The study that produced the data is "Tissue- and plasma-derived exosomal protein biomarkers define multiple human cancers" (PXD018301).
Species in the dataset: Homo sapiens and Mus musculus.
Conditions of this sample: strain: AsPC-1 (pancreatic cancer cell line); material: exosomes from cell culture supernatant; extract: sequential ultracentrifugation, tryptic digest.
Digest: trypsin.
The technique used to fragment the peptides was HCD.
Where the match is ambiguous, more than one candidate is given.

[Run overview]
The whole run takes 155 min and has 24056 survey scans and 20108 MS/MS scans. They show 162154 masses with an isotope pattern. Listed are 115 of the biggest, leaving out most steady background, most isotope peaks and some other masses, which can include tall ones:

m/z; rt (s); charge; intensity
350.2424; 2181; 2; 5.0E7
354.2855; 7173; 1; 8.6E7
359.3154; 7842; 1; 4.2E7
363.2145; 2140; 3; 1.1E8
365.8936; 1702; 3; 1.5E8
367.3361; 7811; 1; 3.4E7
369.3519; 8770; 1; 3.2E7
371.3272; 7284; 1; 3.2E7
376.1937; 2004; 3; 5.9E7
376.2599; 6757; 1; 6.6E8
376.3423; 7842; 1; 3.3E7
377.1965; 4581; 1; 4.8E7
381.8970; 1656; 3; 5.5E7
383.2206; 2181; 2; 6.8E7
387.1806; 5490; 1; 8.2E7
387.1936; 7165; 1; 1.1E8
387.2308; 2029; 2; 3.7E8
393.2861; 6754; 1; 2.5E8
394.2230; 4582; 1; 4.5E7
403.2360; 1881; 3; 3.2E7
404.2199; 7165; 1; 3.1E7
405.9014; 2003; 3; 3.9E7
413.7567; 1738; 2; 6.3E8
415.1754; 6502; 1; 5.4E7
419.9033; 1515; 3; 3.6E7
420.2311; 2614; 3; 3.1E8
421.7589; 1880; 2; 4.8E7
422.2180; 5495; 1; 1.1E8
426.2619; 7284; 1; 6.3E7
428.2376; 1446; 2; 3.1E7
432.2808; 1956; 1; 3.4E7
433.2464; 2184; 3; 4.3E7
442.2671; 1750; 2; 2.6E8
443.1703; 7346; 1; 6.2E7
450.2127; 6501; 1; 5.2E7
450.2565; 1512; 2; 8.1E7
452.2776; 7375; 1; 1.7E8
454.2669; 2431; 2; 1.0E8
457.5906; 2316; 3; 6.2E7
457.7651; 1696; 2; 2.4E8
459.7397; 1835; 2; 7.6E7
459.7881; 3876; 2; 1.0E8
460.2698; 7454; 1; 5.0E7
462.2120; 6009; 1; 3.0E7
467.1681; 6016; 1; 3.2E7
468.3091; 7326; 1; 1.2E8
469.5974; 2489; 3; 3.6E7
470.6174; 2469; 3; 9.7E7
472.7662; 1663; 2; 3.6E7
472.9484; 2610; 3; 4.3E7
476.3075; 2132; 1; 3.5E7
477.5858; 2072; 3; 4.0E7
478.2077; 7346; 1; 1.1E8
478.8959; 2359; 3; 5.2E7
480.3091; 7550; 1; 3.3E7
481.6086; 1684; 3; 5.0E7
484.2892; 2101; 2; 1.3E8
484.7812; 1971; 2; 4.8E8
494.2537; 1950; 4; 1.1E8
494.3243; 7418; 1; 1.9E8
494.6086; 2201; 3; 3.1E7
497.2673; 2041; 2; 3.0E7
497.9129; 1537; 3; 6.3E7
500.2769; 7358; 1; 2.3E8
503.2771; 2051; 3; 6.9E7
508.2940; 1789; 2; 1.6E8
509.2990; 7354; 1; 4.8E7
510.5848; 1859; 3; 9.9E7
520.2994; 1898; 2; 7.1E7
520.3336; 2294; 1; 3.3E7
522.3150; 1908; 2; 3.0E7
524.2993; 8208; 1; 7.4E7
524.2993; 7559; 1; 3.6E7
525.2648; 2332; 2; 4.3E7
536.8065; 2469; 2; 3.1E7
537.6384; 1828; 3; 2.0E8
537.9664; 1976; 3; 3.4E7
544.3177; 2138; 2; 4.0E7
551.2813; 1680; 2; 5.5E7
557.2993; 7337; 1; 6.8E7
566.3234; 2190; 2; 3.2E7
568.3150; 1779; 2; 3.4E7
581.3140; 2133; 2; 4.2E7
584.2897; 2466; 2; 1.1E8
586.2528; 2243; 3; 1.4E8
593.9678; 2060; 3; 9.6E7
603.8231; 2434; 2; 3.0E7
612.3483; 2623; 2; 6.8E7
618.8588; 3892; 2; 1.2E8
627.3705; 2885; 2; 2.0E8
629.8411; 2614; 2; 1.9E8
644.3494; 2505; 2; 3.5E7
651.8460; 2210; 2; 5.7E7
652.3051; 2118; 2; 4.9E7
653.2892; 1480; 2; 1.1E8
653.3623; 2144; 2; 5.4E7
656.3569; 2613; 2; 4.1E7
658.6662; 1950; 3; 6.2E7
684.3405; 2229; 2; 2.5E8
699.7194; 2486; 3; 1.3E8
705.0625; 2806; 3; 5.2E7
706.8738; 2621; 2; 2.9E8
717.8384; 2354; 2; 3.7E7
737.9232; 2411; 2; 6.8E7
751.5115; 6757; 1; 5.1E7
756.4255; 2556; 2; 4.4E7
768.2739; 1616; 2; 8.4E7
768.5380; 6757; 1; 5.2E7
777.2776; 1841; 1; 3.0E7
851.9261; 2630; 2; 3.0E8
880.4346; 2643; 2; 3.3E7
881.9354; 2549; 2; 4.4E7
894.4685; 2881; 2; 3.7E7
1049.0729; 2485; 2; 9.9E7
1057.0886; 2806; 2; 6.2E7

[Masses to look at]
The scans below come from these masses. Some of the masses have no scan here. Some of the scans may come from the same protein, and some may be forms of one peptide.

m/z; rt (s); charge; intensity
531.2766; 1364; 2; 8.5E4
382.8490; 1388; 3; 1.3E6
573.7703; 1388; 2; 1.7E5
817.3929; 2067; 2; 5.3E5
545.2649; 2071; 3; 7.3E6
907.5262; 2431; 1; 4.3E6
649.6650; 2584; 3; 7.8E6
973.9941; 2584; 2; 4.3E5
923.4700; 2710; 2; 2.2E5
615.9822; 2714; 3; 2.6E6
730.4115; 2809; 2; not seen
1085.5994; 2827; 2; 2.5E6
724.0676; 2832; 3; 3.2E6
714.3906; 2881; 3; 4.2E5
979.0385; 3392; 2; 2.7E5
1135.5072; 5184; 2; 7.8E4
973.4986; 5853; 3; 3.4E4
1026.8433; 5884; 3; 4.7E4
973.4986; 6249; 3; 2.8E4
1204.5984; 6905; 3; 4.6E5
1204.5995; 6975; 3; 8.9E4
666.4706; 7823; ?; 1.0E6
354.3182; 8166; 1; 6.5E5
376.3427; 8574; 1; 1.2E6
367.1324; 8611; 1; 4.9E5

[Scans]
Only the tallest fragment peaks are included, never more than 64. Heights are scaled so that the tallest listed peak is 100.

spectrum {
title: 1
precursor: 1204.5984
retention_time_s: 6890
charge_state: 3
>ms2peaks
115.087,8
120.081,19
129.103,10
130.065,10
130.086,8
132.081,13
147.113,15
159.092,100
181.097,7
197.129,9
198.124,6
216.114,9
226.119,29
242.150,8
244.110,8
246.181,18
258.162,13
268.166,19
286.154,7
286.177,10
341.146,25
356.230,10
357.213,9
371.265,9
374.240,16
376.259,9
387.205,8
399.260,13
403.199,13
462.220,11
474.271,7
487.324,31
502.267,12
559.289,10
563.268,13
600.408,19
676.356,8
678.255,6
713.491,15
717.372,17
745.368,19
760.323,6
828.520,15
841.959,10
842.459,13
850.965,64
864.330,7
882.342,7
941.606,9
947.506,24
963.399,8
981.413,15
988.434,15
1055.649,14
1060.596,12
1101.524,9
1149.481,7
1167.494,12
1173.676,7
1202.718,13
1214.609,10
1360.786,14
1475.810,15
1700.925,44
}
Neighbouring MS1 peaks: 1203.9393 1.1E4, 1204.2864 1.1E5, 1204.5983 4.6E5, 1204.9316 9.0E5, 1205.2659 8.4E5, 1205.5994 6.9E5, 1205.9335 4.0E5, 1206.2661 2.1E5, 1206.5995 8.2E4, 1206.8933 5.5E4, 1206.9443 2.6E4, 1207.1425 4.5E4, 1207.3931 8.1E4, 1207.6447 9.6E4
Best hit: WVTFC(+57.02)SAEWPTFGVGWPQDGTFNLDIILQVK
Estimated confidence: secure
Fragment ions: 159.09 -> imm. W | 850.97 -> y15++ | 1700.93 -> y15 | 487.32 -> y4 | 226.12 -> int(PQ) | 341.15 -> int(PQD) | 120.08 -> imm. F | 600.41 -> y5 | 246.18 -> y2 | 374.24 -> y3 | 828.52 -> y7 | 981.41 -> b8 | 1475.81 -> y13 | 147.11 -> y1 | 713.49 -> y6 | 1360.79 -> y12 | 1055.65 -> y9 | 258.16 -> a2 | 403.20 -> int(PTFG) | 1202.72 -> y10 | 842.46 -> y15-NH3++ | 1167.49 -> b9 | 502.27 -> int(PTFGV) | 356.23 -> y3-H2O | 559.29 -> int(PTFGVG) | 129.10 -> y1-H2O | 841.96 -> y15-H2O++ | 941.61 -> y8 | 216.11 -> int(GW-CO) | 357.21 -> y3-NH3 | 242.15 -> int(LQ) | 387.21 -> b3 | 244.11 -> int(GW) | 963.40 -> b8-H2O | 130.09 -> y1-NH3 | 1149.48 -> b9-H2O | 286.15 -> b2 | 198.12 -> int(PQ-CO)

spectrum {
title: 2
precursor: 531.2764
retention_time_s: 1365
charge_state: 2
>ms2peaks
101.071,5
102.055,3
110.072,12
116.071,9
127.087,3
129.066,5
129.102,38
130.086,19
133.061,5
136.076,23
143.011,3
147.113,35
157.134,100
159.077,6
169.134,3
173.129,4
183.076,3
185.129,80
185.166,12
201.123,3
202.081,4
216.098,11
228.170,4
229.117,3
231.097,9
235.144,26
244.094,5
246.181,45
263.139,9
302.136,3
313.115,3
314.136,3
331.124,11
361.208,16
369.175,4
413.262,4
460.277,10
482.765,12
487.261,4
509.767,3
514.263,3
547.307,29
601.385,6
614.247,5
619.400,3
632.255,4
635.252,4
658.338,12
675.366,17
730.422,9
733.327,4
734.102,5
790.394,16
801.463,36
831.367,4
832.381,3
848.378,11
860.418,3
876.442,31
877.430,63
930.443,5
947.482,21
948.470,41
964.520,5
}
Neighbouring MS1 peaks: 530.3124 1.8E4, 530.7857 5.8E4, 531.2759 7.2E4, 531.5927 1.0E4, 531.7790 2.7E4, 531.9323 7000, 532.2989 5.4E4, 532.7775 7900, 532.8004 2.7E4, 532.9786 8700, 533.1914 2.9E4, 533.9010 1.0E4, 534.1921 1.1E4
Best hit: IASN(+0.98)QSVDVK
Estimated confidence: secure
Fragment ions: 157.13 -> a2 | 185.13 -> b2 | 877.43 -> y8 | 246.18 -> y2 | 948.47 -> y9 | 129.10 -> y1-H2O | 147.11 -> y1 | 547.31 -> y5 | 130.09 -> y1-NH3 | 675.37 -> y6 | 790.39 -> y7 | 361.21 -> y3 | 658.34 -> y6-NH3 | 331.12 -> int(SN(+0.98)Q) | 216.10 -> int(QS) | 460.28 -> y4 | 159.08 -> int(AS) | 244.09 -> int(N(+0.98)Q) | 101.07 -> imm. Q | 369.18 -> b4-H2O | 228.17 -> y2-H2O | 313.12 -> int(SN(+0.98)Q-H2O) | 302.14 -> int(SVD)

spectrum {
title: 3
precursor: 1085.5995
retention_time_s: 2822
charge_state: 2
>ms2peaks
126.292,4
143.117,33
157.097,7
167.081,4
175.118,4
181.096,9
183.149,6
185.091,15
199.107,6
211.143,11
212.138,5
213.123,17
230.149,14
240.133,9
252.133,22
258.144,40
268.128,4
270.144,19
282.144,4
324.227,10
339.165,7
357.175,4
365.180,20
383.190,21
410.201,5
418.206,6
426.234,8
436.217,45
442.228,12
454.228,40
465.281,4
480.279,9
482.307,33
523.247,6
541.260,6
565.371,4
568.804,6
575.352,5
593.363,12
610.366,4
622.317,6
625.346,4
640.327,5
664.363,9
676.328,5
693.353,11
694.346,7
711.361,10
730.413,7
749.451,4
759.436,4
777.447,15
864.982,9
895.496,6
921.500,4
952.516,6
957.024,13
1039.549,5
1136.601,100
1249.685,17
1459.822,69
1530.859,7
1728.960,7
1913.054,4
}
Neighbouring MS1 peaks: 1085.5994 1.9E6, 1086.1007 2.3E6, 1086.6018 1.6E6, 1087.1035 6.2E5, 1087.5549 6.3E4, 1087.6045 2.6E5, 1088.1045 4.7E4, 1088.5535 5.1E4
Best hit: (+57.02)-LSPSPTAPILPSGPSTQPPLR
Estimated confidence: favoured
Fragment ions: 1136.60 -> y11 | 1459.82 -> y14 | 454.23 -> int(PSPTA) | 258.14 -> b2 | 482.31 -> y4 | 143.12 -> a1 | 252.13 -> int(PTA-H2O) | 383.19 -> int(PSPT) | 270.14 -> int(PTA) | 1249.69 -> y12 | 185.09 -> int(SP) | 230.15 -> a2 | 957.02 -> y19++ | 593.36 -> int(PTAPIL) | 442.23 -> b4 | 211.14 -> int(PI) | 693.35 -> b7-H2O | 324.23 -> int(PIL) | 711.36 -> b7 | 864.98 -> y17++ | 240.13 -> b2-H2O | 480.28 -> int(PTAPI) | 181.10 -> int(PT-H2O) | 730.41 -> y14++ | 339.17 -> int(PSGP) | 157.10 -> int(SP-CO) | 1728.96 -> y17 | 1530.86 -> y15 | 199.11 -> int(PT) | 622.32 -> b6-H2O | 952.52 -> y9 | 895.50 -> y8 | 183.15 -> int(PI-CO) | 568.80 -> y11++ | 640.33 -> b6 | 1039.55 -> y10 | 175.12 -> y1 | 465.28 -> y4-NH3 | 625.35 -> y12++ | 167.08 -> int(SP-H2O) | 357.18 -> int(SPTA) | 282.14 -> int(PSP) | 610.37 -> y5 | 1913.05 -> y19 | 921.50 -> b9

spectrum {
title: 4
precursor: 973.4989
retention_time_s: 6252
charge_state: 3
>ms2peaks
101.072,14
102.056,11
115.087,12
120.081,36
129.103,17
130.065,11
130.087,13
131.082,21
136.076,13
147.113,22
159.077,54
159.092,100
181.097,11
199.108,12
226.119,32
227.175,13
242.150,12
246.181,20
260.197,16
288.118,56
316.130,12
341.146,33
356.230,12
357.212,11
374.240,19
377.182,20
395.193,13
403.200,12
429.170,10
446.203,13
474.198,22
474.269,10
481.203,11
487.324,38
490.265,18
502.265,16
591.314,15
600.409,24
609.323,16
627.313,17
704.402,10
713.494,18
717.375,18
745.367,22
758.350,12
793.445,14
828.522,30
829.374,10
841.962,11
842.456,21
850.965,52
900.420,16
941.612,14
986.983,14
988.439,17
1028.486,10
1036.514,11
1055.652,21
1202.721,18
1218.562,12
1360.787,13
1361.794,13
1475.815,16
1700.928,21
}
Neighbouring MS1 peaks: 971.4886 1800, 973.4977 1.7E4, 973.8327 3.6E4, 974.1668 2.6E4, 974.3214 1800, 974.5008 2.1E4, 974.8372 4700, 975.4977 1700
Against scan 1, this peptide measures about 693.30 Da lighter. The peaks in common include that scan's y7, y8, y9, y10, y12, y13, y15 and y15++. Shifted by that mass: that scan's b8 to 288.12 (b3 here), b9 to 474.20 (b4 here).
Best hit: SAEWPTFGVGWPQDGTFNLDIILQVK
Estimated confidence: secure
Fragment ions: 159.09 -> imm. W | 288.12 -> b3 | 159.08 -> b2 | 850.97 -> y15++ | 487.32 -> y4 | 120.08 -> imm. F | 341.15 -> int(PQD) | 226.12 -> int(PQ) | 828.52 -> y7 | 600.41 -> y5 | 147.11 -> y1 | 474.20 -> b4 | 1055.65 -> y9 | 842.46 -> y15-NH3++ | 131.08 -> a2 | 1700.93 -> y15 | 246.18 -> y2 | 374.24 -> y3 | 713.49 -> y6 | 1202.72 -> y10 | 129.10 -> y1-H2O | 1475.82 -> y13 | 502.27 -> int(PTFGV) | 941.61 -> y8 | 101.07 -> imm. Q | 130.09 -> y1-NH3 | 1361.79 -> y12 M+1 | 446.20 -> a4 | 1360.79 -> y12 | 227.18 -> int(II) | 403.20 -> int(PTFG) | 242.15 -> int(LQ) | 199.11 -> int(PT) | 316.13 -> int(EW) | 356.23 -> y3-H2O | 1218.56 -> b11 | 357.21 -> y3-NH3 | 181.10 -> int(PT-H2O) | 102.06 -> imm. E | 841.96 -> y15-H2O++

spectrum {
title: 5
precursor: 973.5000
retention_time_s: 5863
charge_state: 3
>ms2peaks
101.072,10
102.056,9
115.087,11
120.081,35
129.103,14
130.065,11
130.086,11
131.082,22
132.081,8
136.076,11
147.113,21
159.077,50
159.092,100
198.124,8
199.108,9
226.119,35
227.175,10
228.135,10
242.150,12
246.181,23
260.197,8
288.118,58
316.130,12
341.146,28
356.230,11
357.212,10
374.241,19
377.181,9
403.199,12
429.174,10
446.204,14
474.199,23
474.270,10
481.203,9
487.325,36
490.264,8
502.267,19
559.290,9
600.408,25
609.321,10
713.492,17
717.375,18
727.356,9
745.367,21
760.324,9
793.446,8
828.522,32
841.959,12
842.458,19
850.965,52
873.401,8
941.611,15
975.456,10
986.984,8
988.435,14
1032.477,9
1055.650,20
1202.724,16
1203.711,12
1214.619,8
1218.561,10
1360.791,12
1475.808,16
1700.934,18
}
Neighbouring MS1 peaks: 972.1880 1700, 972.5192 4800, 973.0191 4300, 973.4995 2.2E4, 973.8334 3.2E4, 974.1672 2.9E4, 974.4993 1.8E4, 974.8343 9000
Same precursor as scan 4, but 6 min earlier. Shared peaks include scan 4's y7, y8, y9, y10, y12, y13, y15 and y15++.
Best hit: SAEWPTFGVGWPQDGTFNLDIILQVK
Estimated confidence: secure
Fragment ions: 159.09 -> imm. W | 288.12 -> b3 | 850.97 -> y15++ | 159.08 -> b2 | 487.33 -> y4 | 120.08 -> imm. F | 226.12 -> int(PQ) | 828.52 -> y7 | 341.15 -> int(PQD) | 600.41 -> y5 | 474.20 -> b4 | 246.18 -> y2 | 131.08 -> a2 | 147.11 -> y1 | 1055.65 -> y9 | 502.27 -> int(PTFGV) | 374.24 -> y3 | 842.46 -> y15-NH3++ | 1700.93 -> y15 | 713.49 -> y6 | 1202.72 -> y10 | 1475.81 -> y13 | 941.61 -> y8 | 446.20 -> a4 | 129.10 -> y1-H2O | 1360.79 -> y12 | 403.20 -> int(PTFG) | 242.15 -> int(LQ) | 841.96 -> y15-H2O++ | 316.13 -> int(EW) | 130.09 -> y1-NH3 | 356.23 -> y3-H2O | 227.18 -> int(II) | 975.46 -> b9 | 101.07 -> imm. Q | 1218.56 -> b11 | 228.14 -> int(NL) | 357.21 -> y3-NH3 | 559.29 -> int(PTFGVG) | 199.11 -> int(PT) | 102.06 -> imm. E | 1032.48 -> b10 | 198.12 -> int(PQ-CO) | 1214.62 -> y22-NH3++

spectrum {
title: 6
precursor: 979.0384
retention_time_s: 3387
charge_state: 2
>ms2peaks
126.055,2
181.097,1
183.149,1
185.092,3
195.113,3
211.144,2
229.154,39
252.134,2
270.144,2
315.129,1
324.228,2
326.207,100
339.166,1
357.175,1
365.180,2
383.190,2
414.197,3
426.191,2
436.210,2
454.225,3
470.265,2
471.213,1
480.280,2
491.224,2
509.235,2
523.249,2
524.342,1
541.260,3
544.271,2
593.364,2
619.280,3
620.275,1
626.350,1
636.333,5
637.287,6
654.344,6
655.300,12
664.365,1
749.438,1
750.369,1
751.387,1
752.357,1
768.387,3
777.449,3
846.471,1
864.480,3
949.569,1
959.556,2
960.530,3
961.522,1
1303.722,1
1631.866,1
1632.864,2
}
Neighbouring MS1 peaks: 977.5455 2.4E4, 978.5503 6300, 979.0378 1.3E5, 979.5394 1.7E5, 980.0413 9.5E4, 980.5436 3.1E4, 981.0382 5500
Best hit: LSPSPTAPILPSGPSTQPPL
Estimated confidence: probable
Fragment ions: 326.21 -> y3 | 229.15 -> y2 | 654.34 -> b7 | 636.33 -> b7-H2O | 454.23 -> int(PSPTA) | 195.11 -> int(PP) | 864.48 -> b9 | 185.09 -> int(SP) | 414.20 -> int(PSTQ) | 270.14 -> int(PTA) | 959.56 -> b10-H2O | 324.23 -> int(PIL) | 252.13 -> int(PTA-H2O) | 593.36 -> int(PTAPIL) | 1632.86 -> b17 M+1 | 211.14 -> y2-H2O | 383.19 -> int(PSPT) | 480.28 -> int(PTAPI) | 1631.87 -> b17 | 339.17 -> int(PSGP) | 1303.72 -> y13 | 626.35 -> a7 | 846.47 -> b9-H2O | 357.18 -> int(SPTA)

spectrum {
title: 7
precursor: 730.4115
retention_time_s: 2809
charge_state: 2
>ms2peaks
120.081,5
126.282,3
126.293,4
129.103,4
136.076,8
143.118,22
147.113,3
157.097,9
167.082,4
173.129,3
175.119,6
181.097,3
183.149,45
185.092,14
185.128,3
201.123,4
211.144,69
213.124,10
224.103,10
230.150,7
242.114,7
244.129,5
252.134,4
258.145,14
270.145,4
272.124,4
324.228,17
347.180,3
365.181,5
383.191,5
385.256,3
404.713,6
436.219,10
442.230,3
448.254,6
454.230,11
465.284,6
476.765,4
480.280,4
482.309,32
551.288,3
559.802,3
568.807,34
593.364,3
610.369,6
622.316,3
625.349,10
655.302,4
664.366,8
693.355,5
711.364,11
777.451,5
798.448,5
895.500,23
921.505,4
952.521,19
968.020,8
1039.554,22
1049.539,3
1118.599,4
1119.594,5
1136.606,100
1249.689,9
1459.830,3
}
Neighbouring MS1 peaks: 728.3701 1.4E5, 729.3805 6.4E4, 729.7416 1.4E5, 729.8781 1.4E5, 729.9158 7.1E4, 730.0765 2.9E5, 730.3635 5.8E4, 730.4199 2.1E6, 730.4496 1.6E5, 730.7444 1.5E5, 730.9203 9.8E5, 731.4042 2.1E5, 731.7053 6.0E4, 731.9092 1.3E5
Best hit: PILPSGPSTQPPLR
Estimated confidence: probable
Fragment ions: 1136.61 -> y11 | 211.14 -> b2 | 183.15 -> a2 | 568.81 -> y11++ | 482.31 -> y4 | 895.50 -> y8 | 1039.55 -> y10 | 952.52 -> y9 | 324.23 -> b3 | 185.09 -> int(PS) | 625.35 -> y12++ | 224.10 -> int(PSG-H2O) | 157.10 -> int(PS-CO) | 1249.69 -> y12 | 242.11 -> int(PSG) | 465.28 -> y4-NH3 | 610.37 -> y5 | 448.25 -> y8++ | 175.12 -> y1 | 798.45 -> y7 | 1119.59 -> y11-H2O M+1 | 1118.60 -> y11-H2O | 167.08 -> int(PS-H2O) | 476.77 -> y9++ | 1459.83 -> precursor | 559.80 -> y11-H2O++ | 385.26 -> y3

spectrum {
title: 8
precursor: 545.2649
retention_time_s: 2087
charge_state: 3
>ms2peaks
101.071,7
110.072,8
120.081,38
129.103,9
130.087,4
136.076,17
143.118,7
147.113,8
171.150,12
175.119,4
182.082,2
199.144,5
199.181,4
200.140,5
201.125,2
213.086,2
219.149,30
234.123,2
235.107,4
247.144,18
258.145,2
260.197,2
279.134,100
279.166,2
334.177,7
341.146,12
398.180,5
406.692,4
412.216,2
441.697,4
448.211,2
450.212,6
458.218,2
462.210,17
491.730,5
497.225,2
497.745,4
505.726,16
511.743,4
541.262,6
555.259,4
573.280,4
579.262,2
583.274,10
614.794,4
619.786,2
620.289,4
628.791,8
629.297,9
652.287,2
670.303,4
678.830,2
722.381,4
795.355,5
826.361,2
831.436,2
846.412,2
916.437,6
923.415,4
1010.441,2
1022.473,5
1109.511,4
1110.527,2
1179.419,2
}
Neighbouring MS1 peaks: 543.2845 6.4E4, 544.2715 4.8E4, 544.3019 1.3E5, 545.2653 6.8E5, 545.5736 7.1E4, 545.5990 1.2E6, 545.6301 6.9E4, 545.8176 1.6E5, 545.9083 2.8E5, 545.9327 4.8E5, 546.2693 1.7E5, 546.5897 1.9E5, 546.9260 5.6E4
Best hit: VFSPGPHGHPDQVPY
Estimated confidence: favoured
Fragment ions: 279.13 -> y2 | 120.08 -> imm. F | 219.15 -> a2 | 247.14 -> b2 | 136.08 -> imm. Y | 341.15 -> int(PDQ) | 583.27 -> int(PGPHGH) | 629.30 -> b12++ M+1 | 110.07 -> imm. H | 628.79 -> b12++ | 101.07 -> imm. Q | 334.18 -> b3 | 916.44 -> b9 | 235.11 -> int(FS) | 182.08 -> y1 | 213.09 -> int(PD) | 619.79 -> b12-H2O++

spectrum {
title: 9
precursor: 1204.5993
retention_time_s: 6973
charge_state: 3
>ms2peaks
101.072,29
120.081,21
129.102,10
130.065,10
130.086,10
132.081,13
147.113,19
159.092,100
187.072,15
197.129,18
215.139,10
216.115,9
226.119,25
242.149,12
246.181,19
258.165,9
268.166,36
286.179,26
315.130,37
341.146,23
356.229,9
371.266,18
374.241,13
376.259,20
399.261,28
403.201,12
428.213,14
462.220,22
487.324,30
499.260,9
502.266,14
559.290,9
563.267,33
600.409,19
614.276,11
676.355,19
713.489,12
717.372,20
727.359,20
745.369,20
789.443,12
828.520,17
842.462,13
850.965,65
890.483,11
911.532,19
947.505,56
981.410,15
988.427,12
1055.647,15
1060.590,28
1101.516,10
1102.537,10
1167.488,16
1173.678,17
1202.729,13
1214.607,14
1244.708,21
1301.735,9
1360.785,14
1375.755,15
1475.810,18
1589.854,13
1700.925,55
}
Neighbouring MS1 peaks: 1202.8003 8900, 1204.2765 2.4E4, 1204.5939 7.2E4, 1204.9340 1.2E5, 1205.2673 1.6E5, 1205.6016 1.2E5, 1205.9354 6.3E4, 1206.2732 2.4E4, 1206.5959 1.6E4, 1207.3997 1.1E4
Same precursor as scan 1. Recurring here: scan 1's y5, y6, y7, y9, y12, y13, y15 and y15++.
Best hit: WVTFC(+57.02)SAEWPTFGVGWPQDGTFNLDIILQVK
Estimated confidence: probable
Fragment ions: 159.09 -> imm. W | 850.97 -> y15++ | 1700.93 -> y15 | 487.32 -> y4 | 101.07 -> imm. Q | 341.15 -> int(PQD) | 120.08 -> imm. F | 147.11 -> y1 | 600.41 -> y5 | 246.18 -> y2 | 1475.81 -> y13 | 828.52 -> y7 | 1167.49 -> b9 | 981.41 -> b8 | 1055.65 -> y9 | 1360.79 -> y12 | 502.27 -> int(PTFGV) | 374.24 -> y3 | 403.20 -> int(PTFG) | 713.49 -> y6 | 130.09 -> y1-NH3 | 129.10 -> y1-H2O | 356.23 -> y3-H2O | 559.29 -> int(PTFGVG)

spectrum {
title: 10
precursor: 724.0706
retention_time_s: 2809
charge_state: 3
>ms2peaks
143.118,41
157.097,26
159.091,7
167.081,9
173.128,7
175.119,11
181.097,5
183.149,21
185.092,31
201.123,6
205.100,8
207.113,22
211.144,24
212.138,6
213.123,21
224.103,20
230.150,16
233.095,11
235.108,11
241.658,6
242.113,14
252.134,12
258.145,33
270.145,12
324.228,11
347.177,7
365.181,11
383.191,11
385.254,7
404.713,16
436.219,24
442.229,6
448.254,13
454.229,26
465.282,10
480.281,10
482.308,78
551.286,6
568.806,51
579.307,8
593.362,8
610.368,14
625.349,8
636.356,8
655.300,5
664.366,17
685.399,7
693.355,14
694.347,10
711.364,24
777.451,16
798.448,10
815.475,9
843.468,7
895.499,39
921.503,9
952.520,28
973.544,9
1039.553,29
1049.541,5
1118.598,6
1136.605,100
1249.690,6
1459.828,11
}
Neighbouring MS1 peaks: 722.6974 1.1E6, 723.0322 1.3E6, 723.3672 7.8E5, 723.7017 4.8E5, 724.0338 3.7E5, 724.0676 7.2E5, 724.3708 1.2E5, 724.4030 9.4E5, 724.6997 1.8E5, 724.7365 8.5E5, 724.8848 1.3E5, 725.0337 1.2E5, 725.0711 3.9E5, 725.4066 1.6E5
Relative to scan 7, this peptide measures about 710.38 Da heavier. The peaks in common include scan 7's y8, y8++, y9, y10, y11, y11++, y12 and y12++.
Best hit: (+57.02)-LSPSPTAPILPSGPSTQPPLR
Estimated confidence: uncertain
Fragment ions: 1136.61 -> y11 | 482.31 -> y4 | 568.81 -> y11++ | 143.12 -> a1 | 895.50 -> y8 | 258.15 -> b2 | 185.09 -> int(SP) | 1039.55 -> y10 | 952.52 -> y9 | 157.10 -> int(SP-CO) | 454.23 -> int(PSPTA) | 711.36 -> b7 | 211.14 -> int(PI) | 183.15 -> int(PI-CO) | 224.10 -> int(PSG-H2O) | 230.15 -> a2 | 242.11 -> int(PSG) | 610.37 -> y5 | 693.36 -> b7-H2O | 448.25 -> y8++ | 270.15 -> int(PTA) | 252.13 -> int(PTA-H2O) | 1459.83 -> y14 | 383.19 -> int(PSPT) | 175.12 -> y1 | 324.23 -> int(PIL) | 465.28 -> y4-NH3 | 798.45 -> y7 | 480.28 -> int(PTAPI) | 167.08 -> int(SP-H2O) | 921.50 -> b9 | 593.36 -> int(PTAPIL) | 625.35 -> y12++ | 385.25 -> y3 | 1249.69 -> y12 | 442.23 -> b4 | 1118.60 -> y11-H2O | 241.66 -> y4++

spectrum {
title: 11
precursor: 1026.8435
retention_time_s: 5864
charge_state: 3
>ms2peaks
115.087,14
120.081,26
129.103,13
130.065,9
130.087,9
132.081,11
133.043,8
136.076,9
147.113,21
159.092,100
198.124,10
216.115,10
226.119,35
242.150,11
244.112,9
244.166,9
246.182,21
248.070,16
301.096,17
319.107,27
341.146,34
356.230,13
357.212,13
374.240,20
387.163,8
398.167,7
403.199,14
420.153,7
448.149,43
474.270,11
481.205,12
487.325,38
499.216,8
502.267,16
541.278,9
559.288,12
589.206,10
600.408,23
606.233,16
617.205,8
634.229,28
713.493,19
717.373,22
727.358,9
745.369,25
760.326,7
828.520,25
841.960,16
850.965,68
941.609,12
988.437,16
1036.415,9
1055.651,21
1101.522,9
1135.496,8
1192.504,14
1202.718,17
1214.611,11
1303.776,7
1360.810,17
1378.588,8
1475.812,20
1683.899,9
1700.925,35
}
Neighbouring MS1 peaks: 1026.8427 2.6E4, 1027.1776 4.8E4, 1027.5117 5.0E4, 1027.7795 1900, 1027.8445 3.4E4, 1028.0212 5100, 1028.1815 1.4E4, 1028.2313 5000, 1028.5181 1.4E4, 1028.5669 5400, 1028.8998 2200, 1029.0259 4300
Relative to scan 5, the neutral mass is about 160.03 Da heavier. Shared peaks include that scan's y6, y7, y8, y9, y10, y13, y15 and y15++. Moved by the same mass: that scan's b2 to 319.11 (b3 here), b3 to 448.15 (b4 here), b4 to 634.23 (b5 here), b9 to 1135.50 (b10 here), b10 to 1192.50 (b11 here).
Best hit: C(+57.02)SAEWPTFGVGWPQDGTFNLDIILQVK
Estimated confidence: secure
Fragment ions: 159.09 -> imm. W | 850.97 -> y15++ | 448.15 -> b4 | 487.33 -> y4 | 1700.93 -> y15 | 226.12 -> int(PQ) | 341.15 -> int(PQD) | 634.23 -> b5 | 319.11 -> b3 | 120.08 -> imm. F | 828.52 -> y7 | 600.41 -> y5 | 1055.65 -> y9 | 246.18 -> y2 | 147.11 -> y1 | 374.24 -> y3 | 1475.81 -> y13 | 713.49 -> y6 | 1202.72 -> y10 | 301.10 -> b3-H2O | 248.07 -> b2 | 606.23 -> a5 | 841.96 -> y15-H2O++ | 502.27 -> int(PTFGV) | 1192.50 -> b11 | 403.20 -> int(PTFG) | 357.21 -> y3-NH3 | 129.10 -> y1-H2O | 356.23 -> y3-H2O | 559.29 -> int(PTFGVG) | 941.61 -> y8 | 242.15 -> int(LQ) | 198.12 -> int(PQ-CO) | 244.17 -> y4++ | 1036.42 -> b9 | 130.09 -> y1-NH3 | 1683.90 -> y15-NH3 | 1135.50 -> b10 | 133.04 -> a1 | 1378.59 -> b12 | 499.22 -> int(PQDGT) | 420.15 -> a4 | 1303.78 -> y11 | 398.17 -> int(PQDG)

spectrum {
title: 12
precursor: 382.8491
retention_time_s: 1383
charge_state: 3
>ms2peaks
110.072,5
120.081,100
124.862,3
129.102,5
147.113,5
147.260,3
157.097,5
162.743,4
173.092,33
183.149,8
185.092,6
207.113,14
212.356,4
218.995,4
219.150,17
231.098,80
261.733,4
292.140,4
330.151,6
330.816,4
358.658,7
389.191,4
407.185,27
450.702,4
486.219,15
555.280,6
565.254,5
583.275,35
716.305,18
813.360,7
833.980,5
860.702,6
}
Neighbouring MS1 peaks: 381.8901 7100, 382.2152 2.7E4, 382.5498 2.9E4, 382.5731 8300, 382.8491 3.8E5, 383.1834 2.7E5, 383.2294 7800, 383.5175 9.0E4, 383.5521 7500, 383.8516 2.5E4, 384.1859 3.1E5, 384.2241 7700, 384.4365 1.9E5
Best hit: VFSPGPHGHPD
Estimated confidence: secure
Fragment ions: 120.08 -> imm. F | 231.10 -> y2 | 583.28 -> int(PGPHGH) | 407.19 -> y8++ | 716.31 -> y7 | 219.15 -> a2 | 358.66 -> y7++ | 813.36 -> y8 | 185.09 -> int(SP) | 330.15 -> y6++ | 157.10 -> int(SP-CO) | 110.07 -> imm. H | 389.19 -> int(PGPH) | 450.70 -> y9++ | 292.14 -> int(GPH)

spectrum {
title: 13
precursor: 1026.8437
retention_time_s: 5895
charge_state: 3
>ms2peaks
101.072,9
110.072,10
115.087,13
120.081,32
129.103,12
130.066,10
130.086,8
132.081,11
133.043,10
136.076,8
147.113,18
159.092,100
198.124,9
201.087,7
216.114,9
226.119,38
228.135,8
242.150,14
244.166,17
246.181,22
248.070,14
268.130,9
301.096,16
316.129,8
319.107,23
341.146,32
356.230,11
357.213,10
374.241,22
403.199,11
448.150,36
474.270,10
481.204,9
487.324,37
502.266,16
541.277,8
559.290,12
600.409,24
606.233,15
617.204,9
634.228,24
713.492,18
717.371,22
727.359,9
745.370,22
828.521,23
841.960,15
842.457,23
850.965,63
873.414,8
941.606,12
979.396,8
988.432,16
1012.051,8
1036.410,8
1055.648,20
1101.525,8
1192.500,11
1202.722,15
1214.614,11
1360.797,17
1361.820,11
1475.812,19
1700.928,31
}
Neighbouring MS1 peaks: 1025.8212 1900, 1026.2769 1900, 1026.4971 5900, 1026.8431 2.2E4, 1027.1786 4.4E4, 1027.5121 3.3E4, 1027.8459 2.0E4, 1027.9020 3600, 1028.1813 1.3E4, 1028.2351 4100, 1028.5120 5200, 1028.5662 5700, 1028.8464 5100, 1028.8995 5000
The same precursor as scan 11. Shared peaks include that scan's y6, y7, y8, y9, y10, y13, y15 and y15++.
Best hit: C(+57.02)SAEWPTFGVGWPQDGTFNLDIILQVK
Estimated confidence: secure
Fragment ions: 159.09 -> imm. W | 850.97 -> y15++ | 226.12 -> int(PQ) | 487.32 -> y4 | 448.15 -> b4 | 341.15 -> int(PQD) | 120.08 -> imm. F | 1700.93 -> y15 | 600.41 -> y5 | 634.23 -> b5 | 828.52 -> y7 | 319.11 -> b3 | 842.46 -> y15-NH3++ | 374.24 -> y3 | 246.18 -> y2 | 1055.65 -> y9 | 1475.81 -> y13 | 147.11 -> y1 | 713.49 -> y6 | 1360.80 -> y12 | 244.17 -> y4++ | 301.10 -> b3-H2O | 502.27 -> int(PTFGV) | 1202.72 -> y10 | 606.23 -> a5 | 841.96 -> y15-H2O++ | 242.15 -> int(LQ) | 248.07 -> b2 | 129.10 -> y1-H2O | 941.61 -> y8 | 559.29 -> int(PTFGVG) | 403.20 -> int(PTFG) | 356.23 -> y3-H2O | 1192.50 -> b11 | 357.21 -> y3-NH3 | 133.04 -> a1 | 101.07 -> imm. Q | 198.12 -> int(PQ-CO) | 130.09 -> y1-NH3 | 316.13 -> int(EW) | 228.14 -> int(NL) | 979.40 -> b8 | 1036.41 -> b9 | 201.09 -> int(AE)

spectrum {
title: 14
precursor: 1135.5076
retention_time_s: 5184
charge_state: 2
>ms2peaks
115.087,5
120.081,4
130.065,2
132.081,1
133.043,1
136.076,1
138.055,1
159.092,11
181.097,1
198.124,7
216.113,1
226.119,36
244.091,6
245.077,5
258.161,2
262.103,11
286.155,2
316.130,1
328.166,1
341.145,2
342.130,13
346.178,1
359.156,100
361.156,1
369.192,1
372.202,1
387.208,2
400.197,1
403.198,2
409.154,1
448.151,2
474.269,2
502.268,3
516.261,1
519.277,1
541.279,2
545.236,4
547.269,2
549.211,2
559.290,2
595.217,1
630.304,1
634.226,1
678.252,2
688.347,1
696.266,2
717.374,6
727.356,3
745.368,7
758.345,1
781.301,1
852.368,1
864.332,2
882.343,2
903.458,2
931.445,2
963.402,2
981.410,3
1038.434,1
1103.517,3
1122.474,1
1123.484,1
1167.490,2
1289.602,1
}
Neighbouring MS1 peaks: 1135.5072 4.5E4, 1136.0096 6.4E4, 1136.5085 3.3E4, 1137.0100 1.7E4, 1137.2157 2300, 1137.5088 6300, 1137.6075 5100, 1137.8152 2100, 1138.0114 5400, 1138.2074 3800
Against scan 1, the neutral mass is about 1341.77 Da lighter. Recurring here: scan 1's b2, b3, b8 and b9. Moved by the same mass: that scan's y15 to 359.16 (y3 here).
Best hit: WVTFC(+57.02)SAEWPTFGVGWPQD
Estimated confidence: secure
Fragment ions: 359.16 -> y3 | 226.12 -> int(PQ) | 342.13 -> y3-NH3 | 159.09 -> imm. W | 262.10 -> y2 | 198.12 -> int(PQ-CO) | 244.09 -> y2-H2O | 245.08 -> y2-NH3 | 545.24 -> y4 | 120.08 -> imm. F | 981.41 -> b8 | 1103.52 -> y10 | 502.27 -> int(PTFGV) | 403.20 -> int(PTFG) | 559.29 -> int(PTFGVG) | 1167.49 -> b9 | 258.16 -> a2 | 448.15 -> int(C(+57.02)SAE) | 963.40 -> b8-H2O | 286.16 -> b2 | 341.15 -> y3-H2O | 387.21 -> b3 | 133.04 -> imm. C(cam) | 758.35 -> y7 | 1289.60 -> y11 | 328.17 -> int(PTF-H2O) | 369.19 -> b3-H2O | 852.37 -> b7 | 316.13 -> int(EW) | 516.26 -> b4-H2O | 409.15 -> int(TFC(+57.02)) | 400.20 -> int(GVGW) | 346.18 -> int(PTF)

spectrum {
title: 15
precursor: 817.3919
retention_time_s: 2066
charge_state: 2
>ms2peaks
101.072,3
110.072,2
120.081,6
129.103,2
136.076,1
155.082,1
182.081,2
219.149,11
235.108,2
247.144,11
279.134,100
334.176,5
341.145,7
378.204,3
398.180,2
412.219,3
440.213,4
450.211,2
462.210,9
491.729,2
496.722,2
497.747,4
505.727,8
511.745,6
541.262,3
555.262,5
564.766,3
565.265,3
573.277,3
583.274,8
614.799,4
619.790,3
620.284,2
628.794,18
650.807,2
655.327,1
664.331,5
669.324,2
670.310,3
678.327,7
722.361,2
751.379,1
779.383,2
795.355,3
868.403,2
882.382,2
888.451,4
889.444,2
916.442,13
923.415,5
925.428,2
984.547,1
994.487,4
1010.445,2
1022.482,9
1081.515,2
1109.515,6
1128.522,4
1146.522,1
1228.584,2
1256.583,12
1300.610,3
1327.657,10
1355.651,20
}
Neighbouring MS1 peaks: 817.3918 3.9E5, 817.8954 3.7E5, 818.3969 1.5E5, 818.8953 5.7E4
Best hit: VFSPGPHGHPDQVPY
Estimated confidence: secure
Fragment ions: 279.13 -> y2 | 1355.65 -> b13 | 628.79 -> b12++ | 916.44 -> b9 | 1256.58 -> b12 | 219.15 -> a2 | 247.14 -> b2 | 1327.66 -> a13 | 583.27 -> int(PGPHGH) | 341.15 -> int(PDQ) | 678.33 -> b13++ | 120.08 -> imm. F | 334.18 -> b3 | 1128.52 -> b11 | 440.21 -> int(PDQV) | 888.45 -> a9 | 565.27 -> b11++ M+1 | 378.20 -> y3 | 1300.61 -> y12 | 564.77 -> b11++ | 101.07 -> imm. Q | 619.79 -> b12-H2O++ | 779.38 -> b8 | 650.81 -> y12++ | 235.11 -> int(FS) | 620.28 -> b12-NH3++ | 669.32 -> b13-H2O++ | 722.36 -> b7 | 1228.58 -> a12 | 110.07 -> imm. H | 182.08 -> y1 | 155.08 -> int(PG) | 136.08 -> imm. Y

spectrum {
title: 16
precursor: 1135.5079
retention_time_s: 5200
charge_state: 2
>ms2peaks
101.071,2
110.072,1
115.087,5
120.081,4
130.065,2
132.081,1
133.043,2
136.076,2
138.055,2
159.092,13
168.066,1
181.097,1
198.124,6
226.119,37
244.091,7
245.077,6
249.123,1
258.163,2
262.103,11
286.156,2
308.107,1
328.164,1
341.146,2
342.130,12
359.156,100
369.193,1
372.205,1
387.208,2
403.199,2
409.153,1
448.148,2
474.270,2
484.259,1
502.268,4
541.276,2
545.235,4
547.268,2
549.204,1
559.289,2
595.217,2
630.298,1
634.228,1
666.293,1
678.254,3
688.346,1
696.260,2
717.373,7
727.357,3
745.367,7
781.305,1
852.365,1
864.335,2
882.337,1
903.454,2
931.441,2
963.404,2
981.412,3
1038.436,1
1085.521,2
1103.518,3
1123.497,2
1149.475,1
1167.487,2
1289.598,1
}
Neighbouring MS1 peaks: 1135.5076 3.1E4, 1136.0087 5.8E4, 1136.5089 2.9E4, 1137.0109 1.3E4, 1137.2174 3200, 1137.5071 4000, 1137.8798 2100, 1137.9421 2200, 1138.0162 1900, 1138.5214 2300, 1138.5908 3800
Same precursor as scan 14 and at about the same time. The peaks in common include scan 14's b7, b8, b9, y2, y3, y4, y10 and y11.
Best hit: WVTFC(+57.02)SAEWPTFGVGWPQD
Estimated confidence: probable
Fragment ions: 359.16 -> y3 | 226.12 -> int(PQ) | 159.09 -> imm. W | 342.13 -> y3-NH3 | 262.10 -> y2 | 244.09 -> y2-H2O | 245.08 -> y2-NH3 | 198.12 -> int(PQ-CO) | 502.27 -> int(PTFGV) | 120.08 -> imm. F | 545.24 -> y4 | 1103.52 -> y10 | 981.41 -> b8 | 258.16 -> a2 | 403.20 -> int(PTFG) | 559.29 -> int(PTFGVG) | 1167.49 -> b9 | 448.15 -> int(C(+57.02)SAE) | 133.04 -> imm. C(cam) | 286.16 -> b2 | 341.15 -> y3-H2O | 963.40 -> b8-H2O | 101.07 -> imm. Q | 387.21 -> b3 | 1149.48 -> b9-H2O | 308.11 -> int(FC(+57.02)) | 1289.60 -> y11 | 369.19 -> b3-H2O | 409.15 -> int(TFC(+57.02)) | 249.12 -> int(TF) | 852.37 -> b7

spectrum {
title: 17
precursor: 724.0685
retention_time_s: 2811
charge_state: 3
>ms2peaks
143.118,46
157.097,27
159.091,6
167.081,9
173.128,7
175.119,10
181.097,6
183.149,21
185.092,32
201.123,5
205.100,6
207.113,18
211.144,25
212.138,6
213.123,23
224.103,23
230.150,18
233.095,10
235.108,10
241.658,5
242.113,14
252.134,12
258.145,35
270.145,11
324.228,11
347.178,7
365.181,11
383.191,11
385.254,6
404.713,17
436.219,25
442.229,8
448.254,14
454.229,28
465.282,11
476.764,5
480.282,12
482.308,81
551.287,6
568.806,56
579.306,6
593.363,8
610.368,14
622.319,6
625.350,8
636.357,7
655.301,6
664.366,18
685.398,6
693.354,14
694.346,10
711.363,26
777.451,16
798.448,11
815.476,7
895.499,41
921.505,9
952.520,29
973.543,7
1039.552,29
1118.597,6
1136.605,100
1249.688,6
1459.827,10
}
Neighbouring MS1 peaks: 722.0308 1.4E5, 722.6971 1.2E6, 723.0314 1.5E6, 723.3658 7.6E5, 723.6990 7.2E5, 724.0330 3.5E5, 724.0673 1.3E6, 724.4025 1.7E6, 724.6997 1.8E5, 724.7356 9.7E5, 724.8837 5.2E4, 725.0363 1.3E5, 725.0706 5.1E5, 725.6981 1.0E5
Compared with scan 7, this peptide measures about 710.38 Da heavier. Recurring here: that scan's y8++, y9, y9++, y10, y11, y11++, y12 and y12++. Shifted by that mass: scan 7's b2 to 921.51 (b9 here).
Best hit: (+57.02)-LSPSPTAPILPSGPSTQPPLR
Estimated confidence: uncertain
Fragment ions: 1136.61 -> y11 | 482.31 -> y4 | 568.81 -> y11++ | 143.12 -> a1 | 895.50 -> y8 | 258.15 -> b2 | 185.09 -> int(SP) | 1039.55 -> y10 | 952.52 -> y9 | 454.23 -> int(PSPTA) | 157.10 -> int(SP-CO) | 711.36 -> b7 | 211.14 -> int(PI) | 224.10 -> int(PSG-H2O) | 183.15 -> int(PI-CO) | 230.15 -> a2 | 242.11 -> int(PSG) | 610.37 -> y5 | 448.25 -> y8++ | 693.35 -> b7-H2O | 252.13 -> int(PTA-H2O) | 480.28 -> int(PTAPI) | 383.19 -> int(PSPT) | 324.23 -> int(PIL) | 270.15 -> int(PTA) | 465.28 -> y4-NH3 | 798.45 -> y7 | 175.12 -> y1 | 1459.83 -> y14 | 167.08 -> int(SP-H2O) | 921.51 -> b9 | 593.36 -> int(PTAPIL) | 625.35 -> y12++ | 442.23 -> b4 | 1118.60 -> y11-H2O | 385.25 -> y3 | 1249.69 -> y12 | 622.32 -> b6-H2O | 241.66 -> y4++ | 476.76 -> y9++

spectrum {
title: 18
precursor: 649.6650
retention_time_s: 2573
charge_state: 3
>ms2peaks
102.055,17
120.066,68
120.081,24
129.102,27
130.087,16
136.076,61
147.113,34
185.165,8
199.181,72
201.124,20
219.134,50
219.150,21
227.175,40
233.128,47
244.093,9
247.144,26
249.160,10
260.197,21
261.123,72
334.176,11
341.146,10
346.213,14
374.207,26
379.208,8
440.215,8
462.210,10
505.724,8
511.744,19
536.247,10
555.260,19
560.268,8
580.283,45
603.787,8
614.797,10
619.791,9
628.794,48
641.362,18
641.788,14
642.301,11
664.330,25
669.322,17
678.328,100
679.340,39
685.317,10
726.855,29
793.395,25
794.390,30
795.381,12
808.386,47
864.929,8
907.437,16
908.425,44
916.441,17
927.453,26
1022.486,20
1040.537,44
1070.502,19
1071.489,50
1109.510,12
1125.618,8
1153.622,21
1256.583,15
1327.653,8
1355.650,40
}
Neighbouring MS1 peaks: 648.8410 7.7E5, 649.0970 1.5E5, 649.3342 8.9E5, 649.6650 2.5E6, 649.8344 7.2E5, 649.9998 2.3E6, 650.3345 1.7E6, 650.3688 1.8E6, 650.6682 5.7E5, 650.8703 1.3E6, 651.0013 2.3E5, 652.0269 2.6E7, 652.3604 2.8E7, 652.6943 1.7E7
Compared with scan 15, the neutral mass is about 313.20 Da heavier. Recurring here: scan 15's b2, b3, b9, b12, b12++, b13 and b13++.
Best hit: VFSPGPHGHPDQVPYIVT
Estimated confidence: secure
Fragment ions: 678.33 -> b13++ | 120.07 -> y1 | 136.08 -> imm. Y | 219.13 -> y2 | 628.79 -> b12++ | 808.39 -> b15++ | 1355.65 -> b13 | 726.86 -> b14++ | 247.14 -> b2 | 374.21 -> int(PYI) | 120.08 -> imm. F | 219.15 -> a2 | 201.12 -> y2-H2O | 916.44 -> b9 | 102.06 -> y1-H2O | 669.32 -> b13-H2O++ | 1256.58 -> b12 | 334.18 -> b3 | 341.15 -> int(PDQ) | 619.79 -> b12-H2O++ | 1327.65 -> a13 | 864.93 -> b16++ | 440.22 -> int(PDQV)

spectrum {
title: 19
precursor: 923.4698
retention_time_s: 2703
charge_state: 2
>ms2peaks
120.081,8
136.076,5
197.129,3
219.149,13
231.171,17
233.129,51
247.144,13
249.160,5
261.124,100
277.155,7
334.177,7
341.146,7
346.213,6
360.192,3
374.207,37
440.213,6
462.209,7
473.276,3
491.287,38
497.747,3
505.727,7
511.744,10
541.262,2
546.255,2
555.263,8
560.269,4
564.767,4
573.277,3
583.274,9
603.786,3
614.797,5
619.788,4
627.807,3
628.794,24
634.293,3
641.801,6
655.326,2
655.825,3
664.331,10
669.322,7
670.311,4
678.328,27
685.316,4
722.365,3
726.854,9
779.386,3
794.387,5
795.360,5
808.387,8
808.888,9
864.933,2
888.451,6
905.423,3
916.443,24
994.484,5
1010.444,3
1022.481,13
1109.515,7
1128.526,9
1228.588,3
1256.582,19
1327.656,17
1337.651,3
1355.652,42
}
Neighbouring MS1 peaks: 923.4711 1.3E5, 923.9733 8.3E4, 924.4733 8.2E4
Against scan 18, this peptide measures about 101.05 Da lighter. The peaks in common include that scan's b9, b12, b12++, b13, b13++, b14++, b15++ and b16++.
Best hit: VFSPGPHGHPDQVPYIV
Estimated confidence: secure
Fragment ions: 261.12 -> int(PY) | 233.13 -> int(PY-CO) | 1355.65 -> b13 | 491.29 -> y4 | 374.21 -> int(PYI) | 678.33 -> b13++ | 628.79 -> b12++ | 916.44 -> b9 | 1256.58 -> b12 | 1327.66 -> a13 | 231.17 -> y2 | 219.15 -> a2 | 247.14 -> b2 | 808.89 -> b15++ M+1 | 726.85 -> b14++ | 583.27 -> int(PGPHGH) | 1128.53 -> b11 | 808.39 -> b15++ | 120.08 -> imm. F | 341.15 -> int(PDQ) | 277.16 -> int(YI) | 669.32 -> b13-H2O++ | 334.18 -> b3 | 440.21 -> int(PDQV) | 888.45 -> a9 | 136.08 -> imm. Y | 249.16 -> int(YI-CO) | 619.79 -> b12-H2O++ | 564.77 -> b11++ | 360.19 -> int(VPY) | 722.37 -> b7 | 1228.59 -> a12 | 473.28 -> y4-H2O | 779.39 -> b8 | 197.13 -> int(VP) | 1337.65 -> b13-H2O | 864.93 -> b16++

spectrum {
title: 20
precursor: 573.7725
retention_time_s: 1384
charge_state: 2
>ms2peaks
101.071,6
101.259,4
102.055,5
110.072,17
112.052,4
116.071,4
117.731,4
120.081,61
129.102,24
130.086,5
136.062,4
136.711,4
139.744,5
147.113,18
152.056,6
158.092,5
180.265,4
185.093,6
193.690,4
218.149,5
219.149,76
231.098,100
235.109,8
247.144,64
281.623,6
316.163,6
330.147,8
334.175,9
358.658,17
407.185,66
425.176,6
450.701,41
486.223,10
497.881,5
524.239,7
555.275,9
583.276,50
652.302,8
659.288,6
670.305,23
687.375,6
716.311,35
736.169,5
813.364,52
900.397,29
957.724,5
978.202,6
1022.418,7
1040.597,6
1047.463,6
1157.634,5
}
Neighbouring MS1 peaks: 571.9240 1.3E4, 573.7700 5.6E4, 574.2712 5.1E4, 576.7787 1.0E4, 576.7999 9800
Same neutral mass as scan 12, in a different charge state and at about the same time. Recurring here: that scan's y2, y6++, y7, y7++, y8, y8++ and y9++.
Best hit: VFSPGPHGHPD
Estimated confidence: secure
Fragment ions: 231.10 -> y2 | 219.15 -> a2 | 407.19 -> y8++ | 247.14 -> b2 | 120.08 -> imm. F | 813.36 -> y8 | 583.28 -> int(PGPHGH) | 450.70 -> y9++ | 716.31 -> y7 | 900.40 -> y9 | 358.66 -> y7++ | 110.07 -> imm. H | 334.18 -> b3 | 330.15 -> y6++ | 235.11 -> int(FS) | 524.24 -> y10++ | 281.62 -> y5++ | 425.18 -> y4 | 185.09 -> int(SP) | 659.29 -> y6 | 316.16 -> b3-H2O | 1047.46 -> y10

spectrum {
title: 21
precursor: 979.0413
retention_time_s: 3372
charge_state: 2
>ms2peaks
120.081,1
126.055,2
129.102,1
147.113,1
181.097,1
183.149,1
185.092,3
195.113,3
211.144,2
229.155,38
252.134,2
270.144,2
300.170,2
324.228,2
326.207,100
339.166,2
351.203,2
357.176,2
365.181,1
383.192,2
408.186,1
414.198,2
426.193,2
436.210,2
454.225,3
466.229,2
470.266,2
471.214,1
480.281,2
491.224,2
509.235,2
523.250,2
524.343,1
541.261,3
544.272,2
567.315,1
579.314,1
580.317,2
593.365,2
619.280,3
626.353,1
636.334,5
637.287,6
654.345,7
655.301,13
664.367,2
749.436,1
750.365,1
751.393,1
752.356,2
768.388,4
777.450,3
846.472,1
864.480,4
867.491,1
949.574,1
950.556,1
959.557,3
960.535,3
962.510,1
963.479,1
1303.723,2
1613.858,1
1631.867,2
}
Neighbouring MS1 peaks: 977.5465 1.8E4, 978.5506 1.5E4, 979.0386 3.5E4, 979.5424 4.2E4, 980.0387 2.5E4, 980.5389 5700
Same precursor as scan 6 and at about the same time. Recurring here: scan 6's b7, b9, b17, y2, y3 and y13.
Best hit: LSPSPTAPILPSGPSTQPPL
Estimated confidence: probable
Fragment ions: 326.21 -> y3 | 229.16 -> y2 | 654.35 -> b7 | 636.33 -> b7-H2O | 864.48 -> b9 | 195.11 -> int(PP) | 185.09 -> int(SP) | 959.56 -> b10-H2O | 270.14 -> int(PTA) | 324.23 -> int(PIL) | 1303.72 -> y13 | 1631.87 -> b17 | 357.18 -> int(SPTA) | 252.13 -> int(PTA-H2O) | 593.37 -> int(PTAPIL) | 211.14 -> y2-H2O | 339.17 -> int(PSGP) | 480.28 -> int(PTAPI) | 383.19 -> int(PSPT) | 414.20 -> int(PSTQ) | 626.35 -> a7 | 751.39 -> b8 | 846.47 -> b9-H2O | 963.48 -> y10-NH3 | 1613.86 -> b17-H2O

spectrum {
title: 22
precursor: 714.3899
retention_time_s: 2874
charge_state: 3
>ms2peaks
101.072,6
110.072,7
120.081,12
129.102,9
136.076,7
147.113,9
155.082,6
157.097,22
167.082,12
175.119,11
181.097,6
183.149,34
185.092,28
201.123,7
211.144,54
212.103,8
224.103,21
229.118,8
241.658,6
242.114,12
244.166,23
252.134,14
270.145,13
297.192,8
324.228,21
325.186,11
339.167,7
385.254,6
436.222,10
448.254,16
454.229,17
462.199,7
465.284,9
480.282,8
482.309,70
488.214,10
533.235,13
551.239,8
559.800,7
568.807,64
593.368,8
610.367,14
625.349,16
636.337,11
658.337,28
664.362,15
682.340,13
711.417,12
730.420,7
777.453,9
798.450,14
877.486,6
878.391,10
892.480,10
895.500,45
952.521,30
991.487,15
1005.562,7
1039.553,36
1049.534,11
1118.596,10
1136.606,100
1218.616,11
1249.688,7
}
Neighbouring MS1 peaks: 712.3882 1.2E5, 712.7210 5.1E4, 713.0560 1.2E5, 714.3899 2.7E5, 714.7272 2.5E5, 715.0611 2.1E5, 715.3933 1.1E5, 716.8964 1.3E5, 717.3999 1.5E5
Best hit: LS(+27.99)PSPTAPILPSGPSTQPPLR
Estimated confidence: outside chance
Other candidates: LSPS(+27.99)PTAPILPSGPSTQPPLR (outside chance); (+27.99)-LSPSPTAPILPSGPSTQPPLR (outside chance); LSPSPT(+27.99)APILPSGPSTQPPLR (outside chance)
Positional isomers that this scan does not fully resolve.
Fragment ions (best match): 1136.61 -> y11 | 482.31 -> y4 | 568.81 -> y11++ | 211.14 -> int(PI) | 895.50 -> y8 | 1039.55 -> y10 | 183.15 -> int(PI-CO) | 952.52 -> y9 | 185.09 -> int(PS) | 157.10 -> int(PS-CO) | 324.23 -> int(PIL) | 224.10 -> int(PSG-H2O) | 454.23 -> int(PSPTA) | 625.35 -> y12++ | 448.25 -> y8++ | 798.45 -> y7 | 610.37 -> y5 | 252.13 -> int(PTA-H2O) | 270.15 -> int(PTA) | 682.34 -> b7 | 242.11 -> int(PSG) | 167.08 -> int(PS-H2O) | 711.42 -> y6 | 175.12 -> y1 | 1118.60 -> y11-H2O | 892.48 -> b9 | 465.28 -> y4-NH3 | 229.12 -> b2 | 593.37 -> int(PTAPIL) | 480.28 -> int(PTAPI) | 559.80 -> y11-H2O++ | 201.12 -> a2 | 730.42 -> y14++ | 1005.56 -> b10 | 339.17 -> int(PSGP) | 1249.69 -> y12 | 241.66 -> y4++ | 877.49 -> y8-H2O | 155.08 -> int(GP) | 101.07 -> imm. Q | 385.25 -> y3

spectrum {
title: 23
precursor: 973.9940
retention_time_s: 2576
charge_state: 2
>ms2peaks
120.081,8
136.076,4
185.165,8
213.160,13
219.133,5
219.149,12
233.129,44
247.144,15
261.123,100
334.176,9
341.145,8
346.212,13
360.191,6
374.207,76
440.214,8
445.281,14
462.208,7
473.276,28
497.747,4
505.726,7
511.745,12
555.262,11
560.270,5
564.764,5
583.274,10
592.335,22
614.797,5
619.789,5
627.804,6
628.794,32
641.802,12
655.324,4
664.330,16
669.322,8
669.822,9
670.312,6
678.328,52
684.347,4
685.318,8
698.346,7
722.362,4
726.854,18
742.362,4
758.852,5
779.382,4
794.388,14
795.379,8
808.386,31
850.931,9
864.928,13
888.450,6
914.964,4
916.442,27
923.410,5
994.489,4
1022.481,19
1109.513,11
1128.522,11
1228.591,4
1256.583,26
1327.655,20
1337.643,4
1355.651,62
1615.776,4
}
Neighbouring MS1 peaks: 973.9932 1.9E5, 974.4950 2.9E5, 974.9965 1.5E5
The same neutral mass as scan 18, at another charge and at about the same time. Shared peaks include scan 18's b12, b12++, b13, b13++, b14++, b15++, b16++ and y2.
Best hit: VFSPGPHGHPDQVPYIVT
Estimated confidence: secure
Fragment ions: 261.12 -> int(PY) | 374.21 -> int(PYI) | 1355.65 -> b13 | 678.33 -> b13++ | 233.13 -> int(PY-CO) | 628.79 -> b12++ | 808.39 -> b15++ | 473.28 -> int(VPYI) | 916.44 -> b9 | 1256.58 -> b12 | 592.34 -> y5 | 1327.66 -> a13 | 726.85 -> b14++ | 247.14 -> b2 | 864.93 -> b16++ | 213.16 -> int(IV) | 219.15 -> a2 | 1128.52 -> b11 | 583.27 -> int(PGPHGH) | 669.82 -> b13-H2O++ M+1 | 334.18 -> b3 | 850.93 -> y16++ | 341.15 -> int(PDQ) | 185.17 -> int(IV-CO) | 669.32 -> b13-H2O++ | 120.08 -> imm. F | 440.21 -> int(PDQV) | 360.19 -> int(VPY) | 888.45 -> a9 | 219.13 -> y2 | 619.79 -> b12-H2O++ | 564.76 -> b11++ | 136.08 -> imm. Y | 722.36 -> b7 | 1615.78 -> b15 | 1337.64 -> b13-H2O | 779.38 -> b8 | 1228.59 -> a12

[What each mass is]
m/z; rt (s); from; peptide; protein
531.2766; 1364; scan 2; IASN(+0.98)QSVDVK; Gag-Pol polyprotein (Q1KYL9)
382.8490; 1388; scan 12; VFSPGPHGHPD; Gag-Pol polyprotein (Q1KYL9)
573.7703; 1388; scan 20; VFSPGPHGHPD; Gag-Pol polyprotein (Q1KYL9)
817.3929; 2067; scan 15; VFSPGPHGHPDQVPY; Gag-Pol polyprotein (Q1KYL9)
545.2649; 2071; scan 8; VFSPGPHGHPDQVPY (uncertain); Gag-Pol polyprotein (Q1KYL9), if the peptide is right
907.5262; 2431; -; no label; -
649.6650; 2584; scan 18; VFSPGPHGHPDQVPYIVT; Gag-Pol polyprotein (Q1KYL9)
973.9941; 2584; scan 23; VFSPGPHGHPDQVPYIVT; Gag-Pol polyprotein (Q1KYL9)
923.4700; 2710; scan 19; VFSPGPHGHPDQVPYIV; Gag-Pol polyprotein (Q1KYL9)
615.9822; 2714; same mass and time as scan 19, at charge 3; VFSPGPHGHPDQVPYIV; Gag-Pol polyprotein (Q1KYL9)
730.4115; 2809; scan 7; PILPSGPSTQPPLR; a variant or close relative of Gag-Pol polyprotein (Q1KYL9)
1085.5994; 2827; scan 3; (+57.02)-LSPSPTAPILPSGPSTQPPLR (uncertain); a variant or close relative of Gag-Pol polyprotein (Q1KYL9), if the peptide is right
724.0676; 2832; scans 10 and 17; (+57.02)-LSPSPTAPILPSGPSTQPPLR (uncertain); a variant or close relative of Gag-Pol polyprotein (Q1KYL9), if the peptide is right
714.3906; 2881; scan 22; LS(+27.99)PSPTAPILPSGPSTQPPLR (site uncertain); a variant or close relative of Gag-Pol polyprotein (Q1KYL9)
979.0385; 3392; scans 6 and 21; LSPSPTAPILPSGPSTQPPL; a variant or close relative of Gag-Pol polyprotein (Q1KYL9)
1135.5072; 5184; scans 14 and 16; WVTFC(+57.02)SAEWPTFGVGWPQD; Gag-Pol polyprotein (Q1KYL9)
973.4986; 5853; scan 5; SAEWPTFGVGWPQDGTFNLDIILQVK; Gag-Pol polyprotein (Q1KYL9)
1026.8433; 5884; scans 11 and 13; C(+57.02)SAEWPTFGVGWPQDGTFNLDIILQVK; Gag-Pol polyprotein (Q1KYL9)
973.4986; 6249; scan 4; SAEWPTFGVGWPQDGTFNLDIILQVK; Gag-Pol polyprotein (Q1KYL9)
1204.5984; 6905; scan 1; WVTFC(+57.02)SAEWPTFGVGWPQDGTFNLDIILQVK; Gag-Pol polyprotein (Q1KYL9)
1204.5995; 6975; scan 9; WVTFC(+57.02)SAEWPTFGVGWPQDGTFNLDIILQVK; Gag-Pol polyprotein (Q1KYL9)
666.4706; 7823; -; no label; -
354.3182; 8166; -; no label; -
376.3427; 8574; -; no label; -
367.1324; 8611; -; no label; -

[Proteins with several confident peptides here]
- Scans 1, 2, 4, 5, 6, 7, 9, 11, 12, 13, 14, 15, 16, 18, 19, 20, 21, 22 and 23: 12 peptides of Gag-Pol polyprotein (Q1KYL9, Mus musculus) or of its close relatives. Scans 3, 8, 10 and 17 may belong here too.